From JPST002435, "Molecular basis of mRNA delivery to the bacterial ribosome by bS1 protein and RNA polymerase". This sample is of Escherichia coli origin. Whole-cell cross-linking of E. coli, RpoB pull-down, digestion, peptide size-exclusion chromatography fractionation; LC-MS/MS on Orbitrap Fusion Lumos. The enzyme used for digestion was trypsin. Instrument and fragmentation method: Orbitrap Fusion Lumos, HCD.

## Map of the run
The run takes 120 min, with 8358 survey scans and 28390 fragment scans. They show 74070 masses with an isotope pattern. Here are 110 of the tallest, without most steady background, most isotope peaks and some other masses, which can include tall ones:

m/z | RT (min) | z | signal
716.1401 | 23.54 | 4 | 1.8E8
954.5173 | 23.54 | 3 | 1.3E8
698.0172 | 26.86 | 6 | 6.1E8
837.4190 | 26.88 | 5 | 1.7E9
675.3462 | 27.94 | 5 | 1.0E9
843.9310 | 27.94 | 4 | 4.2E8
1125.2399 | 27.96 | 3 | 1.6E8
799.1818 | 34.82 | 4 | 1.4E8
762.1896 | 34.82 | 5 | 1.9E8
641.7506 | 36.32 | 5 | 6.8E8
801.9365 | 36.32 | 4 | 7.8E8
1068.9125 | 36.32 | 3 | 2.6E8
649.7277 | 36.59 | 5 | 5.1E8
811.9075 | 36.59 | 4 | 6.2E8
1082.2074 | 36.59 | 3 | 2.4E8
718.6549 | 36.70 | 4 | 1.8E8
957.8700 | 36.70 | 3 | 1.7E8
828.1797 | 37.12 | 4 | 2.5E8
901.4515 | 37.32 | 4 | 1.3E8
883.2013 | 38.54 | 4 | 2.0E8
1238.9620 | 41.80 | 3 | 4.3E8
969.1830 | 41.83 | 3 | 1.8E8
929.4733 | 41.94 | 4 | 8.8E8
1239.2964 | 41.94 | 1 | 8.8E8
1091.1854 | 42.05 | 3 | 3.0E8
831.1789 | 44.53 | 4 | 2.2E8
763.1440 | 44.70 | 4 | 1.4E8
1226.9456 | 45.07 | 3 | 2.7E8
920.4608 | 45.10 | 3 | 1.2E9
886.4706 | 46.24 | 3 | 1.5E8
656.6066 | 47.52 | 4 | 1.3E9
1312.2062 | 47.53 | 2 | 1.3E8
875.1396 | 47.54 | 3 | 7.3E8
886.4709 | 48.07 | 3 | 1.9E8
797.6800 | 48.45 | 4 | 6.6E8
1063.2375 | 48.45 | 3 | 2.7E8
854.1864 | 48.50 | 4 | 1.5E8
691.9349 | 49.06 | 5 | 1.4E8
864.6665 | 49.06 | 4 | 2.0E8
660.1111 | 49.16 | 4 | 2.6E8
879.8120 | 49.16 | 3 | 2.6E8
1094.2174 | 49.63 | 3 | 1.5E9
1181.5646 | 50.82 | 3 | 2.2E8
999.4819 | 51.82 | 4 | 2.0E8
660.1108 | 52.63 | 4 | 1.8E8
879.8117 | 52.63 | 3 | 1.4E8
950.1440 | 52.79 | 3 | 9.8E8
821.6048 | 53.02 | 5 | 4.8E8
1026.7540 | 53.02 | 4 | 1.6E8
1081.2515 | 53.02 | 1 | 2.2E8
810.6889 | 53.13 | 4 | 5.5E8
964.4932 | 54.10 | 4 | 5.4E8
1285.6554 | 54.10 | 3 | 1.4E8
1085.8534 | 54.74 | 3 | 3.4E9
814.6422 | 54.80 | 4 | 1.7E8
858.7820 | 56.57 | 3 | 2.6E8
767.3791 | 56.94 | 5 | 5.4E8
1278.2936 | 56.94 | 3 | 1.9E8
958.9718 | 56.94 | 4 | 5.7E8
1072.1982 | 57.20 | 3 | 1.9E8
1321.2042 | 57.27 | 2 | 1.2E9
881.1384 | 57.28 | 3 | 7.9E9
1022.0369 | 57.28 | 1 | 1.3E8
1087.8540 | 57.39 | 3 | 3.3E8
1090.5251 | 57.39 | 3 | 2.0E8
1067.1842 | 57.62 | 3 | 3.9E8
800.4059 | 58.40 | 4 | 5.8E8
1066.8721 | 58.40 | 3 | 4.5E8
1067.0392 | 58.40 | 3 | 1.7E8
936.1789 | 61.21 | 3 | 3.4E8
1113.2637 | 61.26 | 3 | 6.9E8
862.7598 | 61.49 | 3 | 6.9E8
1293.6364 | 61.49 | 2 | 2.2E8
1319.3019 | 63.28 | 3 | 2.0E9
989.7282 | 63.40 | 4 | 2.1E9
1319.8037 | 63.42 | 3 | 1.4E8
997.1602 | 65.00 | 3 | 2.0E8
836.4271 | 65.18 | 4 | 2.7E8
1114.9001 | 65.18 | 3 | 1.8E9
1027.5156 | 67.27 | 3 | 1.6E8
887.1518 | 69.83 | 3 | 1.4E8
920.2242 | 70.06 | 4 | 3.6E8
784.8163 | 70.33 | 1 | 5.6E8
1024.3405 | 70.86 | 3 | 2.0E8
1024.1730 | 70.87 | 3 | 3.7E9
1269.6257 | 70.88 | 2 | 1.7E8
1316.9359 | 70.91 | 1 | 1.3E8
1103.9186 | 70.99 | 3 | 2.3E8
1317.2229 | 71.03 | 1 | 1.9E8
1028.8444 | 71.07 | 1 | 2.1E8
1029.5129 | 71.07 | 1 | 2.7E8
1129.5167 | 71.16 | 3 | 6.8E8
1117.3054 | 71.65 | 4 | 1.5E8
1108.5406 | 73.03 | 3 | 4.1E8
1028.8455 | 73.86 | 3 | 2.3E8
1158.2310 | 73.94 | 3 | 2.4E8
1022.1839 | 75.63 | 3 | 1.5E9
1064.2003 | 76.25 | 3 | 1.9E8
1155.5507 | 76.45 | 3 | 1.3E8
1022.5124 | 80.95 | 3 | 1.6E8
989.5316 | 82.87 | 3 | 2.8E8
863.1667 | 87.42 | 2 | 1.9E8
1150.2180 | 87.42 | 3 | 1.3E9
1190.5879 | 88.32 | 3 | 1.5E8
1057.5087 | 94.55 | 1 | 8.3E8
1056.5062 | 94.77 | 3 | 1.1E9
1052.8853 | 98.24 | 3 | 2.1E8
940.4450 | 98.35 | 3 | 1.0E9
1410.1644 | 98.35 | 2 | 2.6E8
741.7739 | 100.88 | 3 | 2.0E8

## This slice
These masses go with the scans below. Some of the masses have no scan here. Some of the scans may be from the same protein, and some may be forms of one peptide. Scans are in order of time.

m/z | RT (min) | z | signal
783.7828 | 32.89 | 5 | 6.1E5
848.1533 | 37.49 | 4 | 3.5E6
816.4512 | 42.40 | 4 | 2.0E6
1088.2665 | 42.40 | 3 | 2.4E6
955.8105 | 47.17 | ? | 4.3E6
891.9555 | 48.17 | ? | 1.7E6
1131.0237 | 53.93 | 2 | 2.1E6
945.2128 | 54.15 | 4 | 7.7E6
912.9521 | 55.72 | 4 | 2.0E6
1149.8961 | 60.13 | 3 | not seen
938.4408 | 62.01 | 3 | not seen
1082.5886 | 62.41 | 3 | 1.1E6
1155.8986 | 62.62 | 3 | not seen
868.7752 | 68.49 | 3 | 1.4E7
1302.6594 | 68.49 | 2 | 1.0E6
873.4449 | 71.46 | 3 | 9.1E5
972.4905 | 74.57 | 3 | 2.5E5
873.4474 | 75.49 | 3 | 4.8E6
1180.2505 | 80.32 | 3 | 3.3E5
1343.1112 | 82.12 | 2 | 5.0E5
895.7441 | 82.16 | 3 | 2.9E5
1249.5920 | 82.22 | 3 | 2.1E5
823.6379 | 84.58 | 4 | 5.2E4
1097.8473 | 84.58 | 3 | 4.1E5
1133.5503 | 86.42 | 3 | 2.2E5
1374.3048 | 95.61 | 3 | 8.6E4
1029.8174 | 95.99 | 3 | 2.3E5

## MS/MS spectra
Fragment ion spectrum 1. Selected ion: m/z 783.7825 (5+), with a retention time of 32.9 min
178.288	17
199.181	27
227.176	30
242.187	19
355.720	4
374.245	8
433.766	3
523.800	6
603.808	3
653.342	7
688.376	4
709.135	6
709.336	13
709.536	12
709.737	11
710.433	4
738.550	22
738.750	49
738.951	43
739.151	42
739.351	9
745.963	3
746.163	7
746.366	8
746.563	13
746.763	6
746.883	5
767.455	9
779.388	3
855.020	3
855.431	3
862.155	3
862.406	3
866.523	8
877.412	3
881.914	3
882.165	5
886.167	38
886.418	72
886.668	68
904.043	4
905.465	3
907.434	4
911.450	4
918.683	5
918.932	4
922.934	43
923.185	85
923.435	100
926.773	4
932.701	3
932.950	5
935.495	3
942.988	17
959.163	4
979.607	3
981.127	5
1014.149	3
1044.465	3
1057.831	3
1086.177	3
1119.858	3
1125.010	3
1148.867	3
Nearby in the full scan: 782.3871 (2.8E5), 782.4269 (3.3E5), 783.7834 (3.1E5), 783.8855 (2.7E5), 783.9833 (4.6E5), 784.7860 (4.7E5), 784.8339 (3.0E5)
Plausible peptides:
1. IIFPSTSEVYGMC[Carbamidomethyl]SDKYFDEDHSNLIVGPVNKPR - 0.90
Peak assignments:
738.750 → y32⁵⁺+i
738.951 → y32⁵⁺+2i
739.151 → y32⁵⁺+3i
227.176 → b2
199.181 → a2
738.550 → y32⁵⁺
709.336 → y31⁵⁺+i
709.536 → y31⁵⁺+2i
709.737 → y31⁵⁺+3i
767.455 → y7
866.523 → y8
374.245 → b3
709.135 → y31⁵⁺
981.127 → y25³⁺
355.720 → y6²⁺
926.773 → y24³⁺
710.433 → y6
1086.177 → y28³⁺
1014.149 → y26³⁺
1148.867 → y30³⁺
979.607 → y9
1119.858 → y29³⁺
433.766 → y8²⁺

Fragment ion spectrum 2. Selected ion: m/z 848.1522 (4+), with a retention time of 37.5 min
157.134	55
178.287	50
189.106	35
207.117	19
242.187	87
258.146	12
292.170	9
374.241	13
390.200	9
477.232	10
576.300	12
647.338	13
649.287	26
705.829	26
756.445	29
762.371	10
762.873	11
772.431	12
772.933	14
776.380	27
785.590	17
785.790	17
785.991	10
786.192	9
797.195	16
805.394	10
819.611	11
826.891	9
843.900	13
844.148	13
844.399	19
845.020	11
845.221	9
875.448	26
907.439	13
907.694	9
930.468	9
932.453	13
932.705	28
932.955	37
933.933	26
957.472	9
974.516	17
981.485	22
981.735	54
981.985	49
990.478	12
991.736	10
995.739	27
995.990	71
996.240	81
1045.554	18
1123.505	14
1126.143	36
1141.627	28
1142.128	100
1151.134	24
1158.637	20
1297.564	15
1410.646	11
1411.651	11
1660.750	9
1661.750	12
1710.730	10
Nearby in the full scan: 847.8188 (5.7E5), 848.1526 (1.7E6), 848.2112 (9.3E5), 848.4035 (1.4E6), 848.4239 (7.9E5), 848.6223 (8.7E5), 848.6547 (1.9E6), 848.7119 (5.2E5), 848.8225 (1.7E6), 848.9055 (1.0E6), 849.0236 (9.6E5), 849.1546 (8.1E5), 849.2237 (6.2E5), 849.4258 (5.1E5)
Plausible peptides: not identified

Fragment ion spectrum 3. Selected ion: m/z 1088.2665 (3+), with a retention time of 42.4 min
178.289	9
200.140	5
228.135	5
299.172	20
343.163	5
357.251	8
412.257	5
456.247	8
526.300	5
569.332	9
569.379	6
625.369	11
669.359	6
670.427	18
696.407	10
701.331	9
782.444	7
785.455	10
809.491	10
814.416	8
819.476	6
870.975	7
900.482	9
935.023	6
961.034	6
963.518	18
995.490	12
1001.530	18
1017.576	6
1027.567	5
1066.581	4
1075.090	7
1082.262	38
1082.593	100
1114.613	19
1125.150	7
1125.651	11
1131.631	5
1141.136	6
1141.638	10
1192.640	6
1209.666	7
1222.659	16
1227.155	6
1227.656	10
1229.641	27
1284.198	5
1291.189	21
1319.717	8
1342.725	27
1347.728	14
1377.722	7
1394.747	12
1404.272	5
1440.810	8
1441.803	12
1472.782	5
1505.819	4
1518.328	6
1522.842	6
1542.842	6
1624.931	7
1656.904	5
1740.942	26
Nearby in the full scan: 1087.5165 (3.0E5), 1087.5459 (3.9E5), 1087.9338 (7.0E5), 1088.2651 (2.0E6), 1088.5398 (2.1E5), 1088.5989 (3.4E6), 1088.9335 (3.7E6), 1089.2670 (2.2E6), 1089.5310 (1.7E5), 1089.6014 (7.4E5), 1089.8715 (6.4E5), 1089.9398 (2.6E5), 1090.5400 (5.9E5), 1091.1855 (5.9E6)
Plausible peptides:
1. QVDLIIHGGYLGQKPTTVIDLTDDTPVVVR - 0.99
Peak assignments:
1082.593 → precursor-NH3³⁺
1082.262 → precursor-H2O³⁺
1342.725 → y12
1229.641 → y11
1740.942 → y16
1291.189 → y24²⁺
299.172 → int(LGQ)
1114.613 → y10
1001.530 → y9
670.427 → y6
1222.659 → y23²⁺
1394.747 → b13
1441.803 → y13
785.455 → y7
569.332 → b5
900.482 → y8
456.247 → b4
1075.090 → b20²⁺
870.975 → y16²⁺
1377.722 → b13-NH3
1209.666 → b11
819.476 → b7
1522.842 → b14
935.023 → y17²⁺
961.034 → b18²⁺
1017.576 → b19²⁺
1192.640 → b11-NH3
569.379 → y5
1518.328 → y28²⁺
1542.842 → y14
1131.631 → b21²⁺
343.163 → b3
200.140 → a2
1027.567 → y19²⁺
228.135 → b2
1404.272 → y26²⁺
1066.581 → b20-NH3²⁺
1505.819 → b14-NH3

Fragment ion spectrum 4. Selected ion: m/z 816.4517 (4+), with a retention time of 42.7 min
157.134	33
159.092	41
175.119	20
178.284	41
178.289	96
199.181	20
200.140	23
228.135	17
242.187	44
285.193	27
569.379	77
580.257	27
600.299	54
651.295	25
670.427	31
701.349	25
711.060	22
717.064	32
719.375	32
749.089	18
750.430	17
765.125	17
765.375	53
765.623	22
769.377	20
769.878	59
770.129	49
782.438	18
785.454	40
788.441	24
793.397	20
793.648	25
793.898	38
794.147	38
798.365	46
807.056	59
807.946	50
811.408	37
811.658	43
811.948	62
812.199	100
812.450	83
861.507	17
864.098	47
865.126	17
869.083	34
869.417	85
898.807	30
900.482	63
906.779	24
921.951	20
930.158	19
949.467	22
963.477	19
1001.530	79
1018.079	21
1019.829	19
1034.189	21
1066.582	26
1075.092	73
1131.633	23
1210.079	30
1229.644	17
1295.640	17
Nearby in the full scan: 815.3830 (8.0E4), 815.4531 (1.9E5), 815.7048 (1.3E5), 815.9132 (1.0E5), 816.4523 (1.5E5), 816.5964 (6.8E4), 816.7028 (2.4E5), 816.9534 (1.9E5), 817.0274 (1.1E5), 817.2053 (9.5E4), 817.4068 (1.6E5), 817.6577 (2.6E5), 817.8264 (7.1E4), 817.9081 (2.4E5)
Same neutral mass as scan 3, in a different charge state and at about the same time. Recurring here: scan 3's b20²⁺, b21²⁺, y5, y6, y7, y8, y9 and y11.
Plausible peptides:
1. QVDLIIHGGYLGQKPTTVIDLTDDTPVVVR - 0.90
Peak assignments:
812.199 → precursor-NH3⁴⁺
812.450 → precursor-NH3⁴⁺+i
1001.530 → y9
569.379 → y5
1075.092 → b20²⁺
900.482 → y8
811.948 → precursor-H2O⁴⁺
785.454 → y7
717.064 → b20³⁺
670.427 → y6
898.807 → b25³⁺
285.193 → y5²⁺
1066.582 → b20-NH3²⁺
788.441 → b22³⁺
200.140 → a2
1131.633 → b21²⁺
175.119 → y1
865.126 → b24³⁺
228.135 → b2
1229.644 → y11

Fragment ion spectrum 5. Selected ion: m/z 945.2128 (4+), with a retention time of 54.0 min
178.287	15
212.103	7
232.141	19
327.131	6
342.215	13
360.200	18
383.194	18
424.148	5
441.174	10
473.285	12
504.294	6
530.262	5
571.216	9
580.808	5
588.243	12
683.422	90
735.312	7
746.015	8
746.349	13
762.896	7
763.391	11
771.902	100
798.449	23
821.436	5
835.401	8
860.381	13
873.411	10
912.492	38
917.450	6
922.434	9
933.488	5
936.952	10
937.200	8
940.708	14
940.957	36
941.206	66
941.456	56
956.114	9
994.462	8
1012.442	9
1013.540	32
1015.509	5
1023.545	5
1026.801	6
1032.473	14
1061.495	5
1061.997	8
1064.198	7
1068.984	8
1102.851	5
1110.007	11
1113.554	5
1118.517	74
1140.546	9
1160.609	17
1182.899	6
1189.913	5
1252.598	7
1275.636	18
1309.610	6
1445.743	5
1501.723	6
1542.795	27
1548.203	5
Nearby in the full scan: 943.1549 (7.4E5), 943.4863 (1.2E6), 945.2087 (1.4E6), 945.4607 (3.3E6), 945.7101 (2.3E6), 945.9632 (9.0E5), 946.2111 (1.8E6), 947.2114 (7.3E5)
Plausible peptides:
1. NPDNFFAENEQAAFHPGHIVPGLDFTNDPLLQGR - 0.99
Peak assignments:
771.902 → y14²⁺
683.422 → y6
1118.517 → b20²⁺
941.206 → precursor-NH3⁴⁺+i
941.456 → precursor-NH3⁴⁺+2i
912.492 → y8
940.957 → precursor-NH3⁴⁺
1013.540 → y9
1542.795 → y14
798.449 → y7
232.141 → y2
383.194 → int(PGLD)
360.200 → y3
1275.636 → y11
1160.609 → y10
1032.473 → b28³⁺
940.708 → precursor-H2O⁴⁺
746.349 → b20³⁺+i
342.215 → y6²⁺
588.243 → b5
473.285 → y4
1110.007 → b20-NH3²⁺
763.391 → y14-NH3²⁺
873.411 → b24³⁺
441.174 → b4
956.114 → b26³⁺
922.434 → b25³⁺
1012.442 → b18²⁺
571.216 → b5-NH3
1068.984 → b19²⁺
746.015 → b20³⁺
1064.198 → y29³⁺
735.312 → b6
212.103 → b2
762.896 → y14-H2O²⁺
504.294 → int(PGHIV)
1309.610 → b24²⁺
327.131 → b3
1182.899 → b32³⁺
1023.545 → y19²⁺
530.262 → int(PGLDF)
424.148 → b4-NH3
821.436 → y15²⁺
1445.743 → y13
580.808 → y10²⁺
1548.203 → b28²⁺

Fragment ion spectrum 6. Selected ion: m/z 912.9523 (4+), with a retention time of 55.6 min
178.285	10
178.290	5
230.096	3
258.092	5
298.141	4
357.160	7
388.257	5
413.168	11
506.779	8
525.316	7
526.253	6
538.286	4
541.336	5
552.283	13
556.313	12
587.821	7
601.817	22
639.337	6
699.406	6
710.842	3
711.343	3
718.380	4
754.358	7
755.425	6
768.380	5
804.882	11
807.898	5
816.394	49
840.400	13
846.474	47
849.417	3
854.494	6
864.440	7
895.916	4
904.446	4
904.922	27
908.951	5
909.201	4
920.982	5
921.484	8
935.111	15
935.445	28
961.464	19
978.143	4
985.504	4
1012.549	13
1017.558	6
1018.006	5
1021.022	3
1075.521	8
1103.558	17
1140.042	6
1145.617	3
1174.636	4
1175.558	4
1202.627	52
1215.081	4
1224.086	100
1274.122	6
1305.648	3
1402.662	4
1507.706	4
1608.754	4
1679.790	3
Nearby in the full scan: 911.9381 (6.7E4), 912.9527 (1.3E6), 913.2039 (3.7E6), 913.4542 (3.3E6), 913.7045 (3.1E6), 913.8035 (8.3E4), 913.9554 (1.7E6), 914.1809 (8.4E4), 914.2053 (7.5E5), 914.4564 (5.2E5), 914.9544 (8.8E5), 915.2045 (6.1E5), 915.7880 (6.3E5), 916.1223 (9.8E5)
Plausible peptides:
1. KLAEVTGFPC[Carbamidomethyl]VPAEDLIEATSDC[Carbamidomethyl]GAYVMVHGALK - 0.99
Peak assignments:
1224.086 → y23²⁺
1202.627 → b11
816.394 → y23³⁺
846.474 → b8
935.445 → y26³⁺+i
904.922 → y17²⁺
601.817 → b11²⁺
961.464 → y18²⁺
1103.558 → b10
935.111 → y26³⁺
552.283 → b10²⁺
840.400 → y16²⁺
413.168 → int(PAED)
804.882 → y15²⁺
1075.521 → y20²⁺
921.484 → b17²⁺+i
525.316 → y5
357.160 → int(PC[Carbamidomethyl]V)
864.440 → b16²⁺
754.358 → y14²⁺
526.253 → int(PAEDL)
1017.558 → y9
755.425 → y7
699.406 → b7
854.494 → y8
639.337 → int(PAEDLI)
1140.042 → y21²⁺
920.982 → b17²⁺
807.898 → b15²⁺
1018.006 → y19²⁺
258.092 → int(PC[Carbamidomethyl])
541.336 → b5
388.257 → y4
298.141 → int(PAE)
1174.636 → a11
1175.558 → y22²⁺
1402.662 → y13-H2O
1507.706 → y14
1215.081 → y23-H2O²⁺
985.504 → b18²⁺
895.916 → y17-H2O²⁺
1608.754 → y15
1305.648 → y12
1021.022 → b19²⁺
711.343 → y13²⁺+i
230.096 → int(PC[Carbamidomethyl]-CO)
710.842 → y13²⁺
849.417 → y24³⁺
1145.617 → y11
1679.790 → y16

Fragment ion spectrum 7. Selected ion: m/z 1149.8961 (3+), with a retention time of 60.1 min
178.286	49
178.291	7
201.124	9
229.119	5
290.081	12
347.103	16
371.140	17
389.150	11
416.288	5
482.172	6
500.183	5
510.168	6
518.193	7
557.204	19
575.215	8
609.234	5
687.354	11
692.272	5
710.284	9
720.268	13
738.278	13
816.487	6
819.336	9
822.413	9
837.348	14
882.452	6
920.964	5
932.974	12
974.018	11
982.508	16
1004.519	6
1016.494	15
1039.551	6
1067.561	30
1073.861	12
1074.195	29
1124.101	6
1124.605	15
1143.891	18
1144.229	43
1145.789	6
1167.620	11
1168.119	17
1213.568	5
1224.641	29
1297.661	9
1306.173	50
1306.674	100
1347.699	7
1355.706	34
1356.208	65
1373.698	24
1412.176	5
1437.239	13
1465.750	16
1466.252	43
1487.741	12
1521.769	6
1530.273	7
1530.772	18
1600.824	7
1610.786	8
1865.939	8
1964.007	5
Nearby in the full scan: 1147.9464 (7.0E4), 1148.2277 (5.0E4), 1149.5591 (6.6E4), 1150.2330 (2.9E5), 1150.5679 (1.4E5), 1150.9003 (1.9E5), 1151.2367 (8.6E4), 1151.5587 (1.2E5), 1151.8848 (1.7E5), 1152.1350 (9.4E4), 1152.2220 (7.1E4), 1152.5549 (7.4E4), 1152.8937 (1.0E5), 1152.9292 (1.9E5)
Plausible peptides:
1. EVC[Carbamidomethyl]EGYVYNSIGIVTYLNPFIGHHN[Ammonia-loss]GDIVGK - 0.70
Peak assignments:
1306.674 → y24²⁺+i
1356.208 → y25²⁺+i
1306.173 → y24²⁺
1466.252 → y27²⁺+i
1144.229 → precursor-NH3³⁺
1355.706 → y25²⁺
1067.561 → y20²⁺
1074.195 → y29³⁺+i
1224.641 → y23²⁺
1373.698 → y13
557.204 → b5-H2O
1530.772 → y28²⁺+i
1143.891 → precursor-H2O³⁺
1168.119 → y22²⁺+i
371.140 → b3-H2O
982.508 → y18²⁺
1465.750 → y27²⁺
347.103 → int(C[Carbamidomethyl]EG)
1016.494 → y10
1124.605 → y21²⁺+i
837.348 → b7
738.278 → b6
720.268 → b6-H2O
1437.239 → y26²⁺
1487.741 → y14
932.974 → y17²⁺
290.081 → int(C[Carbamidomethyl]E)
1073.861 → y29³⁺
1167.620 → y22²⁺
389.150 → b3
687.354 → y13²⁺
710.284 → a6
1297.661 → y24-NH3²⁺
201.124 → a2
819.336 → b7-H2O
822.413 → y8
575.215 → b5
518.193 → b4
1530.273 → y28²⁺
1600.824 → y15
510.168 → int(C[Carbamidomethyl]EGY)
1521.769 → y28-NH3²⁺
1124.101 → y21²⁺
882.452 → y16²⁺
416.288 → y4
500.183 → b4-H2O
229.119 → b2
1964.007 → y18

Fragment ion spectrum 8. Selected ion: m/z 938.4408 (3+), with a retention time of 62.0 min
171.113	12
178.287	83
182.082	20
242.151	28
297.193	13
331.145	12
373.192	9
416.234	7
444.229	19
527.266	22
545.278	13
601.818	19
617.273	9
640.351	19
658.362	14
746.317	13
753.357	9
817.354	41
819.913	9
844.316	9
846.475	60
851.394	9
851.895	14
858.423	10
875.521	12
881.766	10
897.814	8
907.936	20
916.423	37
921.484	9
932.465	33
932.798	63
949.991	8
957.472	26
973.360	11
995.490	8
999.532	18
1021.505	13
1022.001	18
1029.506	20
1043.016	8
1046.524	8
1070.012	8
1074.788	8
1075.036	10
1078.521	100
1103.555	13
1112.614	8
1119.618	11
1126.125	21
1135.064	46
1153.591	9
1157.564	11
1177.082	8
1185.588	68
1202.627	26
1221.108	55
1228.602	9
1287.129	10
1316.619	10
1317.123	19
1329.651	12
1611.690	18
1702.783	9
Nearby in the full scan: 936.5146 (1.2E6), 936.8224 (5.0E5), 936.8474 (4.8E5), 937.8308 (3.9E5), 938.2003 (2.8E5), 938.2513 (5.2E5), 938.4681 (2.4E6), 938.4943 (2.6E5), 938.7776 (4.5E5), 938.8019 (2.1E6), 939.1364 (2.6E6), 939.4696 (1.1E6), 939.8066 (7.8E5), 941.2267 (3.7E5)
Against scan 6, the neutral mass is about 835.48 Da lighter. Recurring here: that scan's b8, b10, b11 and b11²⁺. Moved by the same mass: scan 6's y9 to 182.082 (y1 here), y16 to 844.316 (y8 here).
Plausible peptides:
1. KLAEVTGFPC[Carbamidomethyl]VPAEDLIEATSDC[Carbamidomethyl]GAY - 0.60
Peak assignments:
846.475 → b8
1202.627 → b11
182.082 → y1
601.818 → b11²⁺
1317.123 → b25²⁺+i
1611.690 → y15
1103.555 → b10
973.360 → y9
1316.619 → b25²⁺
844.316 → y8

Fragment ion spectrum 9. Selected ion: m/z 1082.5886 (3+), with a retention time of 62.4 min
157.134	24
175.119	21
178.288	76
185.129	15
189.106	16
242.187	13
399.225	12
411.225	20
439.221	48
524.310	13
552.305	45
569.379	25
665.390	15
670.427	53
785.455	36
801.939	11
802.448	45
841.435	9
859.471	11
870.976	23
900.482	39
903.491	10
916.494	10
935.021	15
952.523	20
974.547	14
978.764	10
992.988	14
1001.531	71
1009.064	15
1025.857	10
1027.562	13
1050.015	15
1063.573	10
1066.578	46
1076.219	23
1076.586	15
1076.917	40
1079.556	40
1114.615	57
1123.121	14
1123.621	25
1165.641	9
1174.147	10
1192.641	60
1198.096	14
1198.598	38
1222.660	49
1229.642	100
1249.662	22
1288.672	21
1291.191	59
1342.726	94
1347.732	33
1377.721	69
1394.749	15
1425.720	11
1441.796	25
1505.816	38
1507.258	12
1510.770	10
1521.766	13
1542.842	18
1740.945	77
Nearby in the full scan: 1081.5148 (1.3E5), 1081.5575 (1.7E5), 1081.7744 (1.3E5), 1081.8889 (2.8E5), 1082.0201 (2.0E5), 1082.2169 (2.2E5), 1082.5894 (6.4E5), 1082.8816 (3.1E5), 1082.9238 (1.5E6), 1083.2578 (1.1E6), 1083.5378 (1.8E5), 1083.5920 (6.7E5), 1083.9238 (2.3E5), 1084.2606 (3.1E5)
Compared with scan 3, this peptide measures about 17.03 Da lighter. The peaks in common include that scan's y13, y14, y16, y16²⁺, y17²⁺, y19²⁺, y23²⁺ and y24²⁺. Shifted by that mass: that scan's b4 to 439.221, b5 to 552.305, b7 to 802.448, b11 to 1192.641, b13 to 1377.721.
Plausible peptides:
1. [Gln->pyro-Glu]-QVDLIIHGGYLGQKPTTVIDLTDDTPVVVR - 0.99
Peak assignments:
1229.642 → y11
1342.726 → y12
1740.945 → y16
1001.531 → y9
1377.721 → b13
1192.641 → b11
1291.191 → y24²⁺
1114.615 → y10
670.427 → y6
1222.660 → y23²⁺
439.221 → b4
1066.578 → b20²⁺
802.448 → b7
552.305 → b5
1076.917 → precursor-NH3³⁺
1079.556 → b10
900.482 → y8
1505.816 → b14
785.455 → y7
1347.732 → y25²⁺
1441.796 → y13
569.379 → y5
1123.621 → b21²⁺+i
870.976 → y16²⁺
1249.662 → b12
1288.672 → b24²⁺
175.119 → y1
411.225 → a4
952.523 → b18²⁺
1542.842 → y14
1009.064 → b19²⁺
935.021 → y17²⁺
665.390 → b6
1076.586 → precursor-H2O³⁺
1123.121 → b21²⁺
524.310 → a5
1027.562 → y19²⁺
399.225 → int(PTTV)
801.939 → b15²⁺
859.471 → b8
916.494 → b9
1165.641 → y21²⁺

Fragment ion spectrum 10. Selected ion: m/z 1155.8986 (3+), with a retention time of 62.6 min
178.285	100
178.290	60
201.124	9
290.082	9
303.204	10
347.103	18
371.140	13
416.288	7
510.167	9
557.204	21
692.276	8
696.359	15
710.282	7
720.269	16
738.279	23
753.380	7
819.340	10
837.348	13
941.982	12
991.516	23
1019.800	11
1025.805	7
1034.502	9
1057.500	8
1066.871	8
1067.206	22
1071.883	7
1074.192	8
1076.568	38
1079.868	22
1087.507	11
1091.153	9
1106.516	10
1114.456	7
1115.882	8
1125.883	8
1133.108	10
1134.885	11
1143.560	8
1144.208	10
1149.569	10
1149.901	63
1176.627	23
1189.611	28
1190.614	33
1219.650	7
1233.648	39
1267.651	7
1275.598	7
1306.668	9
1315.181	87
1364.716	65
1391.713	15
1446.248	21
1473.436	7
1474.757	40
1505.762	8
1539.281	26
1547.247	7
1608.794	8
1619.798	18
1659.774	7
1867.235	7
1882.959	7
Plausible peptides:
1. EVC[Carbamidomethyl]EGYVYNSIGIVTYLNPFIGHHN[Deamidated]GDIVGK - 0.85
Peak assignments:
1315.181 → y24²⁺
1364.716 → y25²⁺
1149.901 → precursor-H2O³⁺
1474.757 → y27²⁺
1233.648 → y23²⁺
1076.568 → y20²⁺
1539.281 → y28²⁺
738.279 → b6
991.516 → y18²⁺
1176.627 → y22²⁺
1079.868 → y29³⁺
1446.248 → y26²⁺
557.204 → b5-H2O
347.103 → int(C[Carbamidomethyl]EG)
720.269 → b6-H2O
1391.713 → y13
696.359 → y13²⁺
371.140 → b3-H2O
837.348 → b7
941.982 → y17²⁺
303.204 → y3
1133.108 → y21²⁺
819.340 → b7-H2O
201.124 → a2
290.082 → int(C[Carbamidomethyl]E)
510.167 → int(C[Carbamidomethyl]EGY)
1306.668 → y24-NH3²⁺
1034.502 → y10
1505.762 → y14
416.288 → y4
1882.959 → y17
753.380 → y14²⁺
1114.456 → b9
710.282 → a6

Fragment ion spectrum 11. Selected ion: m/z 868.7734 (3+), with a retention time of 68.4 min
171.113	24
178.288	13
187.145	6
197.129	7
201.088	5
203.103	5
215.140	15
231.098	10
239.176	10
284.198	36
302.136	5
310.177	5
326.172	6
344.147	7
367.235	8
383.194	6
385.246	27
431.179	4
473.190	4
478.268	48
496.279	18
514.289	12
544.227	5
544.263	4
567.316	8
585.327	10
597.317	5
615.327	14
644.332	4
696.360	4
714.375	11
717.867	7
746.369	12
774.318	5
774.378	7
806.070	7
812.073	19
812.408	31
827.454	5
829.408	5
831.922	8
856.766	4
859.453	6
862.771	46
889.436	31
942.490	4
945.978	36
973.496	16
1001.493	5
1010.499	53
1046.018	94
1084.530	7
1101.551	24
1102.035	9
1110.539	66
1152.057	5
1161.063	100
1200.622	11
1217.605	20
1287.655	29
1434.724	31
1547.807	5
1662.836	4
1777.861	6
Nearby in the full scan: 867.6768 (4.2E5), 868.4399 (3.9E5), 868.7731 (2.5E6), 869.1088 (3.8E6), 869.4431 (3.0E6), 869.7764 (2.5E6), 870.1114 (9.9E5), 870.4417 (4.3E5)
Plausible peptides:
1. GLLTEAELDDIFSVQNLMHPAYK - 0.99
Peak assignments:
1161.063 → y20²⁺
1046.018 → y18²⁺
1110.539 → y19²⁺
1010.499 → y17²⁺
478.268 → y4
862.771 → precursor-H2O³⁺
945.978 → y16²⁺
284.198 → b3
1434.724 → y12
889.436 → y15²⁺
812.408 → y21³⁺+i
1287.655 → y11
385.246 → b4
171.113 → b2
1101.551 → y9
1217.605 → y21²⁺
812.073 → y21³⁺
496.279 → b5-H2O
973.496 → y8
215.140 → int(LT)
615.327 → y5
746.369 → y6
514.289 → b5
1200.622 → y10
714.375 → b7
231.098 → int(TE)
585.327 → b6
1102.035 → y19-NH3²⁺
367.235 → b4-H2O
831.922 → y14²⁺
567.316 → b6-H2O
344.147 → int(LDD)
197.129 → int(LT-H2O)
717.867 → y12²⁺
1084.530 → y9-NH3
774.378 → y20³⁺
187.145 → int(LT-CO)
1777.861 → y15
859.453 → y7
302.136 → int(TEA)
1152.057 → y20-H2O²⁺
827.454 → b8
310.177 → y2
1547.807 → y13
201.088 → int(EA)
1001.493 → y17-H2O²⁺
203.103 → int(TE-CO)
1662.836 → y14
942.490 → b9
696.360 → b7-H2O
431.179 → int(TEAE)
473.190 → int(ELDD)
644.332 → y11²⁺

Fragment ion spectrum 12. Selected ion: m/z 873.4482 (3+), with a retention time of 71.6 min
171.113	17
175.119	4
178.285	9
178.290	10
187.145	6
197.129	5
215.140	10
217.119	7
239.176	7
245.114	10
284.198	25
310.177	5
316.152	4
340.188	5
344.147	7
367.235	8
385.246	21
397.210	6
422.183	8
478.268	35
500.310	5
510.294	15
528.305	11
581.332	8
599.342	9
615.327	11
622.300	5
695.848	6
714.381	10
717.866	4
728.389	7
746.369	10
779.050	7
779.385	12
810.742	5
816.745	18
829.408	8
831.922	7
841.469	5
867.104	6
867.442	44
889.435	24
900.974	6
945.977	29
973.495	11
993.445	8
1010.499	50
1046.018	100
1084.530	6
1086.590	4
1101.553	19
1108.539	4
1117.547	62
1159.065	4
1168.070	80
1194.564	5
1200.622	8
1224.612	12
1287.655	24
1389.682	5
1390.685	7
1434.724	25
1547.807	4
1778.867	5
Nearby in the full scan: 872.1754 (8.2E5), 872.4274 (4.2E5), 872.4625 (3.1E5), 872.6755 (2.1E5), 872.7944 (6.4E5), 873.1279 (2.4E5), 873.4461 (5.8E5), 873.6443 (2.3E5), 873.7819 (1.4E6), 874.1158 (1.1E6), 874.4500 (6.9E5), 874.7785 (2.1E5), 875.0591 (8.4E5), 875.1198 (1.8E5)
Relative to scan 11, this peptide measures about 14.02 Da heavier. Shared peaks include scan 11's y12, y12²⁺, y13, y14²⁺, y15²⁺, y16²⁺, y17²⁺ and y18²⁺. Moved by the same mass, divided by the ion's charge: scan 11's b5 to 528.305, b6 to 599.342, b7 to 728.389, b8 to 841.469, y19²⁺ to 1117.547.
Plausible peptides:
1. GLLTE[Methyl]AELDDIFSVQNLMHPAYK - 0.90
Peak assignments:
1046.018 → y18²⁺
1168.070 → y20²⁺
1117.547 → y19²⁺
1010.499 → y17²⁺
867.442 → precursor-H2O³⁺
478.268 → y4
945.977 → y16²⁺
284.198 → b3
1434.724 → y12
1287.655 → y11
889.435 → y15²⁺
385.246 → b4
1101.553 → y9
816.745 → y21³⁺
171.113 → b2
510.294 → b5-H2O
779.385 → y20³⁺+i
1224.612 → y21²⁺
973.495 → y8
528.305 → b5
615.327 → y5
245.114 → int(TE[Methyl])
215.140 → int(LT)
746.369 → y6
599.342 → b6
1200.622 → y10
367.235 → b4-H2O
581.332 → b6-H2O
217.119 → int(TE[Methyl]-CO)
831.922 → y14²⁺
779.050 → y20³⁺
344.147 → int(E[Methyl]AE)
728.389 → b7
1084.530 → y9-NH3
187.145 → int(LT-CO)
500.310 → a5
310.177 → y2
197.129 → int(LT-H2O)
841.469 → b8
1547.807 → y13
1108.539 → y19-H2O²⁺
1159.065 → y20-H2O²⁺
316.152 → int(TE[Methyl]A)
717.866 → y12²⁺

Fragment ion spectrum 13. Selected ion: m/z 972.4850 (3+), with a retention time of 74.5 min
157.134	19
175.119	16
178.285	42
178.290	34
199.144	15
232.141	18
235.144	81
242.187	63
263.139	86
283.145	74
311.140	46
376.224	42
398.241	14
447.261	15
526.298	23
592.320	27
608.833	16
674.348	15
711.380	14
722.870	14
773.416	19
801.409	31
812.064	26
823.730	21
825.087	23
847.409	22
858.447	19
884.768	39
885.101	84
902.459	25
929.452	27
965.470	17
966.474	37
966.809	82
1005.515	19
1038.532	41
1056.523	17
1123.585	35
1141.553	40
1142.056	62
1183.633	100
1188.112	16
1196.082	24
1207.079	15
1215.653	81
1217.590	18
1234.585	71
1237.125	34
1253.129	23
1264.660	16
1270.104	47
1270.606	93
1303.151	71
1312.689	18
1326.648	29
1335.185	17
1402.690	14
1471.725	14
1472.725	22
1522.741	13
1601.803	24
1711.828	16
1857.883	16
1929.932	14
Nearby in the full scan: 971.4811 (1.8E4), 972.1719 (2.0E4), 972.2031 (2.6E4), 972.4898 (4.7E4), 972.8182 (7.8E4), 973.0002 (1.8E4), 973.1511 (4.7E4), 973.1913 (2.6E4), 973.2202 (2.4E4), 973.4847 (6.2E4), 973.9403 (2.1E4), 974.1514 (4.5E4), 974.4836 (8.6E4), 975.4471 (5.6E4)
Plausible peptides:
1. FYTEEGIFDLVGNNTPIFFIQDAHK - 0.90
Peak assignments:
966.809 → precursor-NH3³⁺
1215.653 → y10
283.145 → a2
1303.151 → y23²⁺
311.140 → b2
1038.532 → y18²⁺
966.474 → precursor-H2O³⁺
1123.585 → y20²⁺
801.409 → y14²⁺
1601.803 → y14
858.447 → y7
1005.515 → y8
1188.112 → y21²⁺
711.380 → y6

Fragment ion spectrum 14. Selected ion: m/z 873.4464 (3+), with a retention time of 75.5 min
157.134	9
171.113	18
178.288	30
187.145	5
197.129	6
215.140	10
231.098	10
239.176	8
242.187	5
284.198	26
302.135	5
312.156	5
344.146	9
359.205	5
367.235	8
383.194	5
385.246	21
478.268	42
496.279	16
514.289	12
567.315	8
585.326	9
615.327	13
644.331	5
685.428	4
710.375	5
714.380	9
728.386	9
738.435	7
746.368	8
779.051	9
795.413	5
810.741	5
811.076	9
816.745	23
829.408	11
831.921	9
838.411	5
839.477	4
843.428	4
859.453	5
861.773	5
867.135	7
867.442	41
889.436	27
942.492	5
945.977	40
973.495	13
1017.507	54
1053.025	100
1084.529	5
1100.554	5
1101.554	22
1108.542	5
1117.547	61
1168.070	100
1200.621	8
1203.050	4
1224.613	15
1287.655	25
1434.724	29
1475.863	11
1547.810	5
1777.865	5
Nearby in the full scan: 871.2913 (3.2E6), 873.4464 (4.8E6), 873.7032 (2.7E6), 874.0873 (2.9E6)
Same precursor as scan 12, but 4 min later. A modification may sit on another residue here, which would move the fragments between the two sites. Recurring here: that scan's y14²⁺, y15²⁺, y16²⁺, y19²⁺, y20²⁺, y20³⁺, y21²⁺ and y21³⁺.
Plausible peptides:
1. GLLTEAE[Methyl]LDDIFSVQNLMHPAYK - 0.90
Peak assignments:
1053.025 → y18²⁺
1168.070 → y20²⁺
1117.547 → y19²⁺
1017.507 → y17²⁺
478.268 → y4
867.442 → precursor-H2O³⁺
945.977 → y16²⁺
1434.724 → y12
889.436 → y15²⁺
284.198 → b3
1287.655 → y11
816.745 → y21³⁺
1101.554 → y9
385.246 → b4
171.113 → b2
496.279 → b5-H2O
1224.613 → y21²⁺
973.495 → y8
615.327 → y5
514.289 → b5
215.140 → int(LT)
231.098 → int(TE)
831.921 → y14²⁺
344.146 → int(EAE[Methyl])
779.051 → y20³⁺
728.386 → b7
585.326 → b6
746.368 → y6
567.315 → b6-H2O
1200.621 → y10
367.235 → b4-H2O
197.129 → int(LT-H2O)
302.135 → int(TEA)
1108.542 → y19-H2O²⁺
187.145 → int(LT-CO)
1777.865 → y15
859.453 → y7
644.331 → y11²⁺
1084.529 → y9-NH3
710.375 → b7-H2O
1547.810 → y13

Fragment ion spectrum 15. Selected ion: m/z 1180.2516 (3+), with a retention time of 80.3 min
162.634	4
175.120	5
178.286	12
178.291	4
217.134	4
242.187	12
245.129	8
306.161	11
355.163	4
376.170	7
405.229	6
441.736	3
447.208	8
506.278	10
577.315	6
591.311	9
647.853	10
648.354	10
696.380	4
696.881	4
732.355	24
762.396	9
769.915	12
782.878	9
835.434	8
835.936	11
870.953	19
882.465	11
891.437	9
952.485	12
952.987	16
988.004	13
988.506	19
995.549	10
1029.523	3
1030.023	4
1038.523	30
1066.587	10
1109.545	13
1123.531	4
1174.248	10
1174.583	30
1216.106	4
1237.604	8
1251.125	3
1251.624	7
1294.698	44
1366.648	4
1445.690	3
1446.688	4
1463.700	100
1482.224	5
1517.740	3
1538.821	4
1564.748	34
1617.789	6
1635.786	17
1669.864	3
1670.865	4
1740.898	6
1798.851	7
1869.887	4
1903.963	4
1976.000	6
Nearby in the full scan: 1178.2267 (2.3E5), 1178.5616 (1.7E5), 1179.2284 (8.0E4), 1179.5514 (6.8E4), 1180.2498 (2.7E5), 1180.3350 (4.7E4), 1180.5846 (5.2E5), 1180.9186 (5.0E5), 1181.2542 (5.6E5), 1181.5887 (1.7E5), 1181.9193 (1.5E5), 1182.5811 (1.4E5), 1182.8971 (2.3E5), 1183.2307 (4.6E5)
Plausible peptides:
1. RGAPNC[Carbamidomethyl]LLLADLPFMAYATPEQAFENAATVMR - 0.99
Peak assignments:
1463.700 → y13
1294.698 → b12
1564.748 → y14
1174.583 → precursor-NH3³⁺
732.355 → y13²⁺
870.953 → b16²⁺
988.506 → b18²⁺+i
1635.786 → y15
952.987 → b17²⁺+i
988.004 → b18²⁺
1109.545 → y10
952.485 → b17²⁺
769.915 → b14²⁺
306.161 → y2
835.936 → b15²⁺+i
882.465 → b8
995.549 → b9
506.278 → y4
648.354 → y6
1066.587 → b10
647.853 → b12²⁺
1174.248 → precursor-H2O³⁺
762.396 → y7
782.878 → y14²⁺
591.311 → b11²⁺
891.437 → y8
447.208 → int(PFMA)
1237.604 → y11
245.129 → y4-NH3²⁺
835.434 → b15²⁺
376.170 → int(PFM)
1798.851 → y16
1251.624 → b23²⁺+i
405.229 → y3
577.315 → y5
1740.898 → b16
1617.789 → y15-H2O
175.120 → y1
696.881 → b13²⁺+i
1366.648 → y12
1030.023 → b19-NH3²⁺
696.380 → b13²⁺
1670.865 → b15+i
1869.887 → y17
355.163 → int(PEQ)
1538.821 → b14
1903.963 → b17
1446.688 → y13-H2O+i
441.736 → b8²⁺
1251.125 → b23²⁺
1029.523 → b19-H2O²⁺
1669.864 → b15
1445.690 → y13-H2O

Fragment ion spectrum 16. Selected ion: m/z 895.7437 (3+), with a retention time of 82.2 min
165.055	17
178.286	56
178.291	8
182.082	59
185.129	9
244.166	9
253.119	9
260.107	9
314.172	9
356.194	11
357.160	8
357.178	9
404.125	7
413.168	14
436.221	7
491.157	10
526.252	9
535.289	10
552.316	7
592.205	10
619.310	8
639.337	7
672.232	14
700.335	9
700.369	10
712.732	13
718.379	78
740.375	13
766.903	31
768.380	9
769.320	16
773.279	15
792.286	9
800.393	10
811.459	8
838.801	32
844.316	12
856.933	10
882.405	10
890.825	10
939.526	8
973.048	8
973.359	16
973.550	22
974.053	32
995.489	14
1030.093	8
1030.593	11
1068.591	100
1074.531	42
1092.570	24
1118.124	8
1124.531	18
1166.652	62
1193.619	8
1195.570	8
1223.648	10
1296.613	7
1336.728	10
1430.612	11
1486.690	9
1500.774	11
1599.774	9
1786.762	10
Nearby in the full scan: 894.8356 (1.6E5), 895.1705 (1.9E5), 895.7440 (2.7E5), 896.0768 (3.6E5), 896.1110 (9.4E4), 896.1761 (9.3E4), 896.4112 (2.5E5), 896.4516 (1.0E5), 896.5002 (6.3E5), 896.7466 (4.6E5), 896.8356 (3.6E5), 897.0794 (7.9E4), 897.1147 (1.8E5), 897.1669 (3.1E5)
Plausible peptides:
1. LAEVTGFPC[Carbamidomethyl]VPAEDLIEATSDC[Carbamidomethyl]GAY - 0.99
Peak assignments:
718.379 → b7
182.082 → y1
1074.531 → b10
973.359 → y9
773.279 → y7
672.232 → y6
413.168 → int(PAED)
844.316 → y8
700.369 → b7-H2O
185.129 → b2
314.172 → b3
526.252 → int(PAEDL)
1486.690 → b14
253.119 → y2
1599.774 → b15
357.160 → int(PC[Carbamidomethyl]V)
404.125 → int(DC[Carbamidomethyl]GA)
639.337 → int(PAEDLI)

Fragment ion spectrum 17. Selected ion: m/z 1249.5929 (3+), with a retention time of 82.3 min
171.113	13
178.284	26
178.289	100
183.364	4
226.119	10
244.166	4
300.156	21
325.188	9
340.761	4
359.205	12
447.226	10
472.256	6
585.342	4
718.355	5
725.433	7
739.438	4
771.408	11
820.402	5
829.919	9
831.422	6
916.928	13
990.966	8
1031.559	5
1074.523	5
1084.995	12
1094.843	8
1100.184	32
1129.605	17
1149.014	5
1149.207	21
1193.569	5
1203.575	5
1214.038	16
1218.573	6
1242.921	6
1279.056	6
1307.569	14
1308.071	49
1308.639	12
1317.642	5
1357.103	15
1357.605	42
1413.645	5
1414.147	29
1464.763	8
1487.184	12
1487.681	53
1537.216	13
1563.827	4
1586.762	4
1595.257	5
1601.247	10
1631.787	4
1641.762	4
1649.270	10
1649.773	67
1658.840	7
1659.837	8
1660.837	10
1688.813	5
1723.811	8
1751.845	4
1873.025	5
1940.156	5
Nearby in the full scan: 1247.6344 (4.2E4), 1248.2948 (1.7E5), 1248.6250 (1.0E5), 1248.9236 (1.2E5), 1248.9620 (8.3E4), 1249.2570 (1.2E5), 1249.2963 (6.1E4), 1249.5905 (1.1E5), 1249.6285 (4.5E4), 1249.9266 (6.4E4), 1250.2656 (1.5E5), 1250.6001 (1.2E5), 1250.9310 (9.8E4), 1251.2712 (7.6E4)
Plausible peptides:
1. GLEFPQVFIVGMEEGMFPSQMSLDEGGRLEEER picked at isotope +3 - 0.90
Peak assignments:
1649.773 → y29²⁺+i
1487.681 → y26²⁺+i
1308.071 → y23²⁺+i
1357.605 → y24²⁺+i
1414.147 → y25²⁺+i
300.156 → b3
1357.103 → y24²⁺
1307.569 → y23²⁺
171.113 → b2
916.928 → y16²⁺
1487.184 → y26²⁺
771.408 → b7
447.226 → b4
1649.270 → y29²⁺
1242.921 → precursor-NH3³⁺
1279.056 → y22²⁺
1413.645 → y25²⁺
1074.523 → y9
1149.014 → y20²⁺
1031.559 → b9

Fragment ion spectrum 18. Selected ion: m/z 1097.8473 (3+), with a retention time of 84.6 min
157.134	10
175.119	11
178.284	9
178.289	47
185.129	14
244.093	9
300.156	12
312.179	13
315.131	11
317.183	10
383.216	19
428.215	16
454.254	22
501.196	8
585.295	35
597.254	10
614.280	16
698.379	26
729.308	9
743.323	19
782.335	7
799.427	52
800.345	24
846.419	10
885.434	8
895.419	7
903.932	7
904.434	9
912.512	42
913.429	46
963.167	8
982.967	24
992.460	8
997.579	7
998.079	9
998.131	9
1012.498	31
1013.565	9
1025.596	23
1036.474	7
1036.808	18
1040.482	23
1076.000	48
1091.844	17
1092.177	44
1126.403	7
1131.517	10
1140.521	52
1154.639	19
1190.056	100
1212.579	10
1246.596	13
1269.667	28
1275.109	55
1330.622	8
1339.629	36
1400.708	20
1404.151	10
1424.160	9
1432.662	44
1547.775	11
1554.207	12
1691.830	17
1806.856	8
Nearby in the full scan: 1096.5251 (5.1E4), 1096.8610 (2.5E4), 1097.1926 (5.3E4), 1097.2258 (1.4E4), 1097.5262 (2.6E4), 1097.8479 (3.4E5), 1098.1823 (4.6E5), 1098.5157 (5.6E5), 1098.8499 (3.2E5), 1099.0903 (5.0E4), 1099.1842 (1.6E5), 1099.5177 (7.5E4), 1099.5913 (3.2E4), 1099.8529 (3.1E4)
Plausible peptides:
1. IADQGEEGIVEADSADGSFMDELLTLMAAHR - 0.99
Peak assignments:
1190.056 → y22²⁺
1275.109 → y24²⁺
1140.521 → y21²⁺
799.427 → y7
1076.000 → y20²⁺
913.429 → b9
1432.662 → y27²⁺
1092.177 → precursor-NH3³⁺
912.512 → y8
1339.629 → y25²⁺
585.295 → y5
1012.498 → b10
1269.667 → y11
698.379 → y6
800.345 → b8
982.967 → y18²⁺
1040.482 → y19²⁺
1025.596 → y9
454.254 → y4
1400.708 → y12
743.323 → b7
1154.639 → y10
383.216 → y3
1036.808 → y29³⁺+i
1691.830 → y15
1091.844 → precursor-H2O³⁺
614.280 → b6
428.215 → b4
185.129 → b2
1246.596 → y23²⁺
312.179 → y2
300.156 → b3
1554.207 → y29²⁺
1547.775 → y13
315.131 → int(ADQ)
175.119 → y1
157.134 → a2
846.419 → y15²⁺
1404.151 → y26²⁺
1131.517 → y21-H2O²⁺
597.254 → b6-NH3
1212.579 → b12
998.131 → y28³⁺
904.434 → y16²⁺+i
244.093 → int(DQ)
1424.160 → y27-NH3²⁺
1806.856 → y16
885.434 → a9
1330.622 → y25-H2O²⁺
895.419 → b9-H2O
782.335 → b8-H2O
903.932 → y16²⁺
1036.474 → y29³⁺

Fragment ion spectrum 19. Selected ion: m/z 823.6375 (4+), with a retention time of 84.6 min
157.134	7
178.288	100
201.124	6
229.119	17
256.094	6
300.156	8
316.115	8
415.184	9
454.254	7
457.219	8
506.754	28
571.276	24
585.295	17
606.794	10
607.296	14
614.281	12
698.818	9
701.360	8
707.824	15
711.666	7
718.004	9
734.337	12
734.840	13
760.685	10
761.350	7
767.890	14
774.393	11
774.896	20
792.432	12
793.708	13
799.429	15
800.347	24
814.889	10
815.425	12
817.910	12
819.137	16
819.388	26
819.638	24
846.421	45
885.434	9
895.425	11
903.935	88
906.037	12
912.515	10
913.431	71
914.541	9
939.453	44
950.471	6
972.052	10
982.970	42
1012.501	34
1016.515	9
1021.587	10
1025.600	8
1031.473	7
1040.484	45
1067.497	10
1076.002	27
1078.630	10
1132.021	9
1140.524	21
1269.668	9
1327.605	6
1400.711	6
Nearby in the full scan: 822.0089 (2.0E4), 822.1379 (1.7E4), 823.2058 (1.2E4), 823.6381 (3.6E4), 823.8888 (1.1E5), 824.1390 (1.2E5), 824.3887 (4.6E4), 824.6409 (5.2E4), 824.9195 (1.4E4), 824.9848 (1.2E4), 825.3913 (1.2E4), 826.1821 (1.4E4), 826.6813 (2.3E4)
The same neutral mass as scan 18, at another charge and at about the same time. The peaks in common include that scan's y11, y12, y15²⁺, y16²⁺, y18²⁺, y19²⁺, y20²⁺ and y21²⁺.
Plausible peptides:
1. IADQGEEGIVEADSADGSFMDELLTLMAAHR - 0.98
Peak assignments:
903.935 → y16²⁺
913.431 → b9
846.421 → y15²⁺
1040.484 → y19²⁺
939.453 → y17²⁺
982.970 → y18²⁺
1012.501 → b10
1076.002 → y20²⁺
819.388 → precursor-NH3⁴⁺
800.347 → b8
819.638 → precursor-NH3⁴⁺+i
1140.524 → y21²⁺
774.896 → y13²⁺+i
585.295 → y5
229.119 → int(VE)
819.137 → precursor-H2O⁴⁺
799.429 → y7
793.708 → y22³⁺
817.910 → y14²⁺
614.281 → b6
774.393 → y13²⁺
895.425 → b9-H2O
1067.497 → y20-NH3²⁺
760.685 → y21³⁺
912.515 → y8
415.184 → int(VEAD)
1269.668 → y11
885.434 → a9
316.115 → int(GEE)
300.156 → b3
1025.600 → y9
1031.473 → y19-H2O²⁺
157.134 → a2
454.254 → y4
201.124 → int(VE-CO)
1400.711 → y12
1327.605 → b13

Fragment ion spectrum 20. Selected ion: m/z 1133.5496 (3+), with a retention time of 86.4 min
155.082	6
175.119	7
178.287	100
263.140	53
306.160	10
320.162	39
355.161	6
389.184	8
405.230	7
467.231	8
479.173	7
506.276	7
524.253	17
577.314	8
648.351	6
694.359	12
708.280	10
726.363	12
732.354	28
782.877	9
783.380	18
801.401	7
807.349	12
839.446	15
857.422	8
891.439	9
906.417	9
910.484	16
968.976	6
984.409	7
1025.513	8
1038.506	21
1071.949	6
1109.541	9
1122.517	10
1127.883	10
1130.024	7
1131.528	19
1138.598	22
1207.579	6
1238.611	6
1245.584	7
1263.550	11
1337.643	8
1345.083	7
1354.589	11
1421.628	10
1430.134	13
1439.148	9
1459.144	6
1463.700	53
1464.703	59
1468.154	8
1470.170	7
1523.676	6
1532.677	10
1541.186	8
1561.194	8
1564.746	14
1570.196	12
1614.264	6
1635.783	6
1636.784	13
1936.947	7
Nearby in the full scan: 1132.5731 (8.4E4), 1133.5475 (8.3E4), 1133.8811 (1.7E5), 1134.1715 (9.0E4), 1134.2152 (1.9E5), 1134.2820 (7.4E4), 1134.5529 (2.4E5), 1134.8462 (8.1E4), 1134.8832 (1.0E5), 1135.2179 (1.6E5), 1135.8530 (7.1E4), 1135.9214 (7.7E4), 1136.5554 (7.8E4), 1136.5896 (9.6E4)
Against scan 15, the neutral mass is about 140.11 Da lighter. Shared peaks include scan 15's y6, y8, y10, y13, y13²⁺, y14, y14²⁺ and y15.
Plausible peptides:
1. GAPNC[Carbamidomethyl]LLLADLPFM[Oxidation]AYATPEQAFENAATVMR - 0.99
Peak assignments:
1464.703 → y13+i
1463.700 → y13
732.354 → y13²⁺
1138.598 → b11
1038.506 → y9
910.484 → b9
839.446 → b8
1564.746 → y14
726.363 → b7
1122.517 → y20-NH3²⁺
306.160 → y2
1127.883 → precursor-NH3³⁺
1109.541 → y10
891.439 → y8
782.877 → y14²⁺
1025.513 → b10
577.314 → y5
175.119 → y1
506.276 → y4
405.230 → y3
355.161 → int(PEQ)
1635.783 → y15
648.351 → y6

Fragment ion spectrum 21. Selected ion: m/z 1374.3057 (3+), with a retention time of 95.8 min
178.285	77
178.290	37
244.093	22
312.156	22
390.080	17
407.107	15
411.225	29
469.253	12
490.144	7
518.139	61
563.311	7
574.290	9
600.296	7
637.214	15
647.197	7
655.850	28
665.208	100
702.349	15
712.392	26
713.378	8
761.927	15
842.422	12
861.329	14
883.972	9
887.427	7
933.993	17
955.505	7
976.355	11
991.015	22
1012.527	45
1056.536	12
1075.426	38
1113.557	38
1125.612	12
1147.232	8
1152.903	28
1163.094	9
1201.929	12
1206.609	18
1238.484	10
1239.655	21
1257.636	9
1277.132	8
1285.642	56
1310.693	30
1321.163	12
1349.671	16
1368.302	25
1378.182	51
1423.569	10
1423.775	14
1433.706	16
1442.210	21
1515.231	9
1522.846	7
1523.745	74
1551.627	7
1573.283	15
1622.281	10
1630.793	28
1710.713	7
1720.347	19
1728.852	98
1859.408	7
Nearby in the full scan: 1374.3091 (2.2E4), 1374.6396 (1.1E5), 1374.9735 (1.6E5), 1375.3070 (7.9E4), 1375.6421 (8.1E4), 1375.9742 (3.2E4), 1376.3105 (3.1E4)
Plausible peptides:
1. C[Pyro-carbamidomethyl]MDQFPVDVYQGGAGTSVNMNTNEVLANIGLELMGHQK - 0.70
Peak assignments:
665.208 → b5
1728.852 → y33²⁺
1523.745 → y29²⁺
518.139 → b4
1285.642 → y24²⁺
1378.182 → y27²⁺
1012.527 → y9
1113.557 → y20²⁺
1075.426 → b9
1310.693 → y12
411.225 → int(PVDV)
655.850 → y12²⁺
1630.793 → y31²⁺
712.392 → y13²⁺
1368.302 → precursor-H2O³⁺
244.093 → int(DQ)
991.015 → y18²⁺
312.156 → int(PVD)
1239.655 → y11
1442.210 → y28²⁺
1720.347 → y33-NH3²⁺
1206.609 → y22²⁺
390.080 → b3
933.993 → y17²⁺
1433.706 → y28-NH3²⁺
1349.671 → y26²⁺
637.214 → a5
1573.283 → y30²⁺
702.349 → int(PVDVYQ)
761.927 → y14²⁺
861.329 → b7
1423.775 → y13
469.253 → y4
1125.612 → y10
842.422 → y7
1321.163 → y25²⁺
1056.536 → y19²⁺
976.355 → b8
1622.281 → y31-NH3²⁺
1238.484 → b10
1423.569 → b12
1515.231 → y29-NH3²⁺
1163.094 → y21²⁺
574.290 → int(PVDVY)
1277.132 → y24-NH3²⁺
713.378 → y6
955.505 → y8
1551.627 → b14
647.197 → b5-H2O
600.296 → y5
1522.846 → y14
563.311 → y10²⁺
490.144 → a4

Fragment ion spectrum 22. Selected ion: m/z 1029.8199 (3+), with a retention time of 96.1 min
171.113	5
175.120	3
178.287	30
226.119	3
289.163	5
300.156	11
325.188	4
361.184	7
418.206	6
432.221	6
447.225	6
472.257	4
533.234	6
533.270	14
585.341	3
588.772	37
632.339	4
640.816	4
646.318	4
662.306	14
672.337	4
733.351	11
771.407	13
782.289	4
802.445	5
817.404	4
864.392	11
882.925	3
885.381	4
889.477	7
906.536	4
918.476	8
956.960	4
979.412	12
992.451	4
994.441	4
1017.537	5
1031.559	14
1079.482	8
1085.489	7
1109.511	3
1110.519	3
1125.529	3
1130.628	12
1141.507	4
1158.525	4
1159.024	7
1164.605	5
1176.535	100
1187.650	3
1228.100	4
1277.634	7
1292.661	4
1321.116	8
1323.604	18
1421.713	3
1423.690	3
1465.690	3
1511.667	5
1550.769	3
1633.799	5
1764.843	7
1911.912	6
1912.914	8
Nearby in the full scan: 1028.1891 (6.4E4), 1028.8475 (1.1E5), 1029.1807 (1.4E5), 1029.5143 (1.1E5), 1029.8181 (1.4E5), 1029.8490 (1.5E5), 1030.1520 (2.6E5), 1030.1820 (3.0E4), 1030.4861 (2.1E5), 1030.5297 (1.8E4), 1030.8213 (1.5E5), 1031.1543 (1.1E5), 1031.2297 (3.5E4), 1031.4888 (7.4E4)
Plausible peptides:
1. GLEFPQVFIVGMEEGMFPSQMSLDEGGR - 0.99
Peak assignments:
1176.535 → y11
588.772 → y11²⁺
1323.604 → y12
662.306 → y12²⁺
1031.559 → b9
771.407 → b7
1130.628 → b10
979.412 → y18²⁺
300.156 → b3
864.392 → y8
733.351 → y7
1079.482 → y10
1912.914 → b17+i
918.476 → b8
1321.116 → y24²⁺
1085.489 → y20²⁺
1764.843 → b16
1159.024 → y21²⁺
533.234 → y5
447.225 → b4
1911.912 → b17
418.206 → y4
289.163 → y3
171.113 → b2
1511.667 → y14
1633.799 → b15
325.188 → int(PQV)
646.318 → y6
992.451 → y9
1158.525 → y11-H2O
472.257 → int(FPQV)
885.381 → y16²⁺
672.337 → b6
585.341 → int(PQVFI)
175.120 → y1
1187.650 → b11
226.119 → int(PQ)

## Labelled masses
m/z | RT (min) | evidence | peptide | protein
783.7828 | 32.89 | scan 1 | IIFPSTSEVYGMC[Carbamidomethyl]SDKYFDEDHSNLIVGPVNKPR | arnA
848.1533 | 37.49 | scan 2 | unknown | -
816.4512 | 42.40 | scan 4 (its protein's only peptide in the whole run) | QVDLIIHGGYLGQKPTTVIDLTDDTPVVVR | yciO (rests on one peptide)
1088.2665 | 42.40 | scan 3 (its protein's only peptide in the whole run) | QVDLIIHGGYLGQKPTTVIDLTDDTPVVVR | yciO (rests on one peptide)
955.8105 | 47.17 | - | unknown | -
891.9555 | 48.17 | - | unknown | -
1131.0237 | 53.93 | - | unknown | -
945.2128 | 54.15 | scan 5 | NPDNFFAENEQAAFHPGHIVPGLDFTNDPLLQGR | katE
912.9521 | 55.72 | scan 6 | KLAEVTGFPC[Carbamidomethyl]VPAEDLIEATSDC[Carbamidomethyl]GAYVMVHGALK | aspA
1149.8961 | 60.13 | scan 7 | EVC[Carbamidomethyl]EGYVYNSIGIVTYLNPFIGHHN[Ammonia-loss]GDIVGK (uncertain) | aspA, if the peptide is right
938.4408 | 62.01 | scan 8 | KLAEVTGFPC[Carbamidomethyl]VPAEDLIEATSDC[Carbamidomethyl]GAY (uncertain) | aspA, if the peptide is right
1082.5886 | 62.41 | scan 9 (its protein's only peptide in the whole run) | [Gln->pyro-Glu]-QVDLIIHGGYLGQKPTTVIDLTDDTPVVVR | yciO (rests on one peptide)
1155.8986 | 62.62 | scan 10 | EVC[Carbamidomethyl]EGYVYNSIGIVTYLNPFIGHHN[Deamidated]GDIVGK | aspA
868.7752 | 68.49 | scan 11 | GLLTEAELDDIFSVQNLMHPAYK | aspA
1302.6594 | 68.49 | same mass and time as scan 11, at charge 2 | GLLTEAELDDIFSVQNLMHPAYK | aspA
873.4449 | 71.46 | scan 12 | GLLTE[Methyl]AELDDIFSVQNLMHPAYK | aspA
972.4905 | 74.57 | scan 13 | FYTEEGIFDLVGNNTPIFFIQDAHK | katE
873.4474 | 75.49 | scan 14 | GLLTEAE[Methyl]LDDIFSVQNLMHPAYK | aspA
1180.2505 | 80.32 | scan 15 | RGAPNC[Carbamidomethyl]LLLADLPFMAYATPEQAFENAATVMR | panB
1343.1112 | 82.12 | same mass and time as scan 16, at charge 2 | LAEVTGFPC[Carbamidomethyl]VPAEDLIEATSDC[Carbamidomethyl]GAY | aspA
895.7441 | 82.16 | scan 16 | LAEVTGFPC[Carbamidomethyl]VPAEDLIEATSDC[Carbamidomethyl]GAY | aspA
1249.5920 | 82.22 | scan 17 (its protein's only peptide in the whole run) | GLEFPQVFIVGMEEGMFPSQMSLDEGGRLEEER picked at isotope +3 | uvrD (rests on one peptide)
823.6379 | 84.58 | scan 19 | IADQGEEGIVEADSADGSFMDELLTLMAAHR | katE
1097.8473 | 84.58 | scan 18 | IADQGEEGIVEADSADGSFMDELLTLMAAHR | katE
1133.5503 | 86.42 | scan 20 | GAPNC[Carbamidomethyl]LLLADLPFM[Oxidation]AYATPEQAFENAATVMR | panB
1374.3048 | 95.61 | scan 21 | C[Pyro-carbamidomethyl]MDQFPVDVYQGGAGTSVNMNTNEVLANIGLELMGHQK (uncertain) | aspA, if the peptide is right
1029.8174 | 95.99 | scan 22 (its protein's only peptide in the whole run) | GLEFPQVFIVGMEEGMFPSQMSLDEGGR | uvrD (rests on one peptide)

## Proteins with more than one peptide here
- Scans 5, 13, 18 and 19: 3 peptides of Catalase HPII (katE, P21179). These scans cover residues 189-213, 378-411 and 710-740 of its 753 residues.
- Scans 6, 10, 11, 12, 14 and 16: 4 peptides of Aspartate ammonia-lyase (aspA, Q8XDS0). These scans cover residues 252-285, 399-429 and 446-468 of its 478 residues. Scans 7, 8 and 21 may belong here too.
- Scans 15 and 20: 2 peptides of 3-methyl-2-oxobutanoate hydroxymethyltransferase (panB, Q8X929). These scans cover residues 74-105 of its 264 residues.
- Scans 17 and 22: 2 peptides of DNA helicase II (uvrD, P03018). These scans cover residues 564-596 of its 720 residues.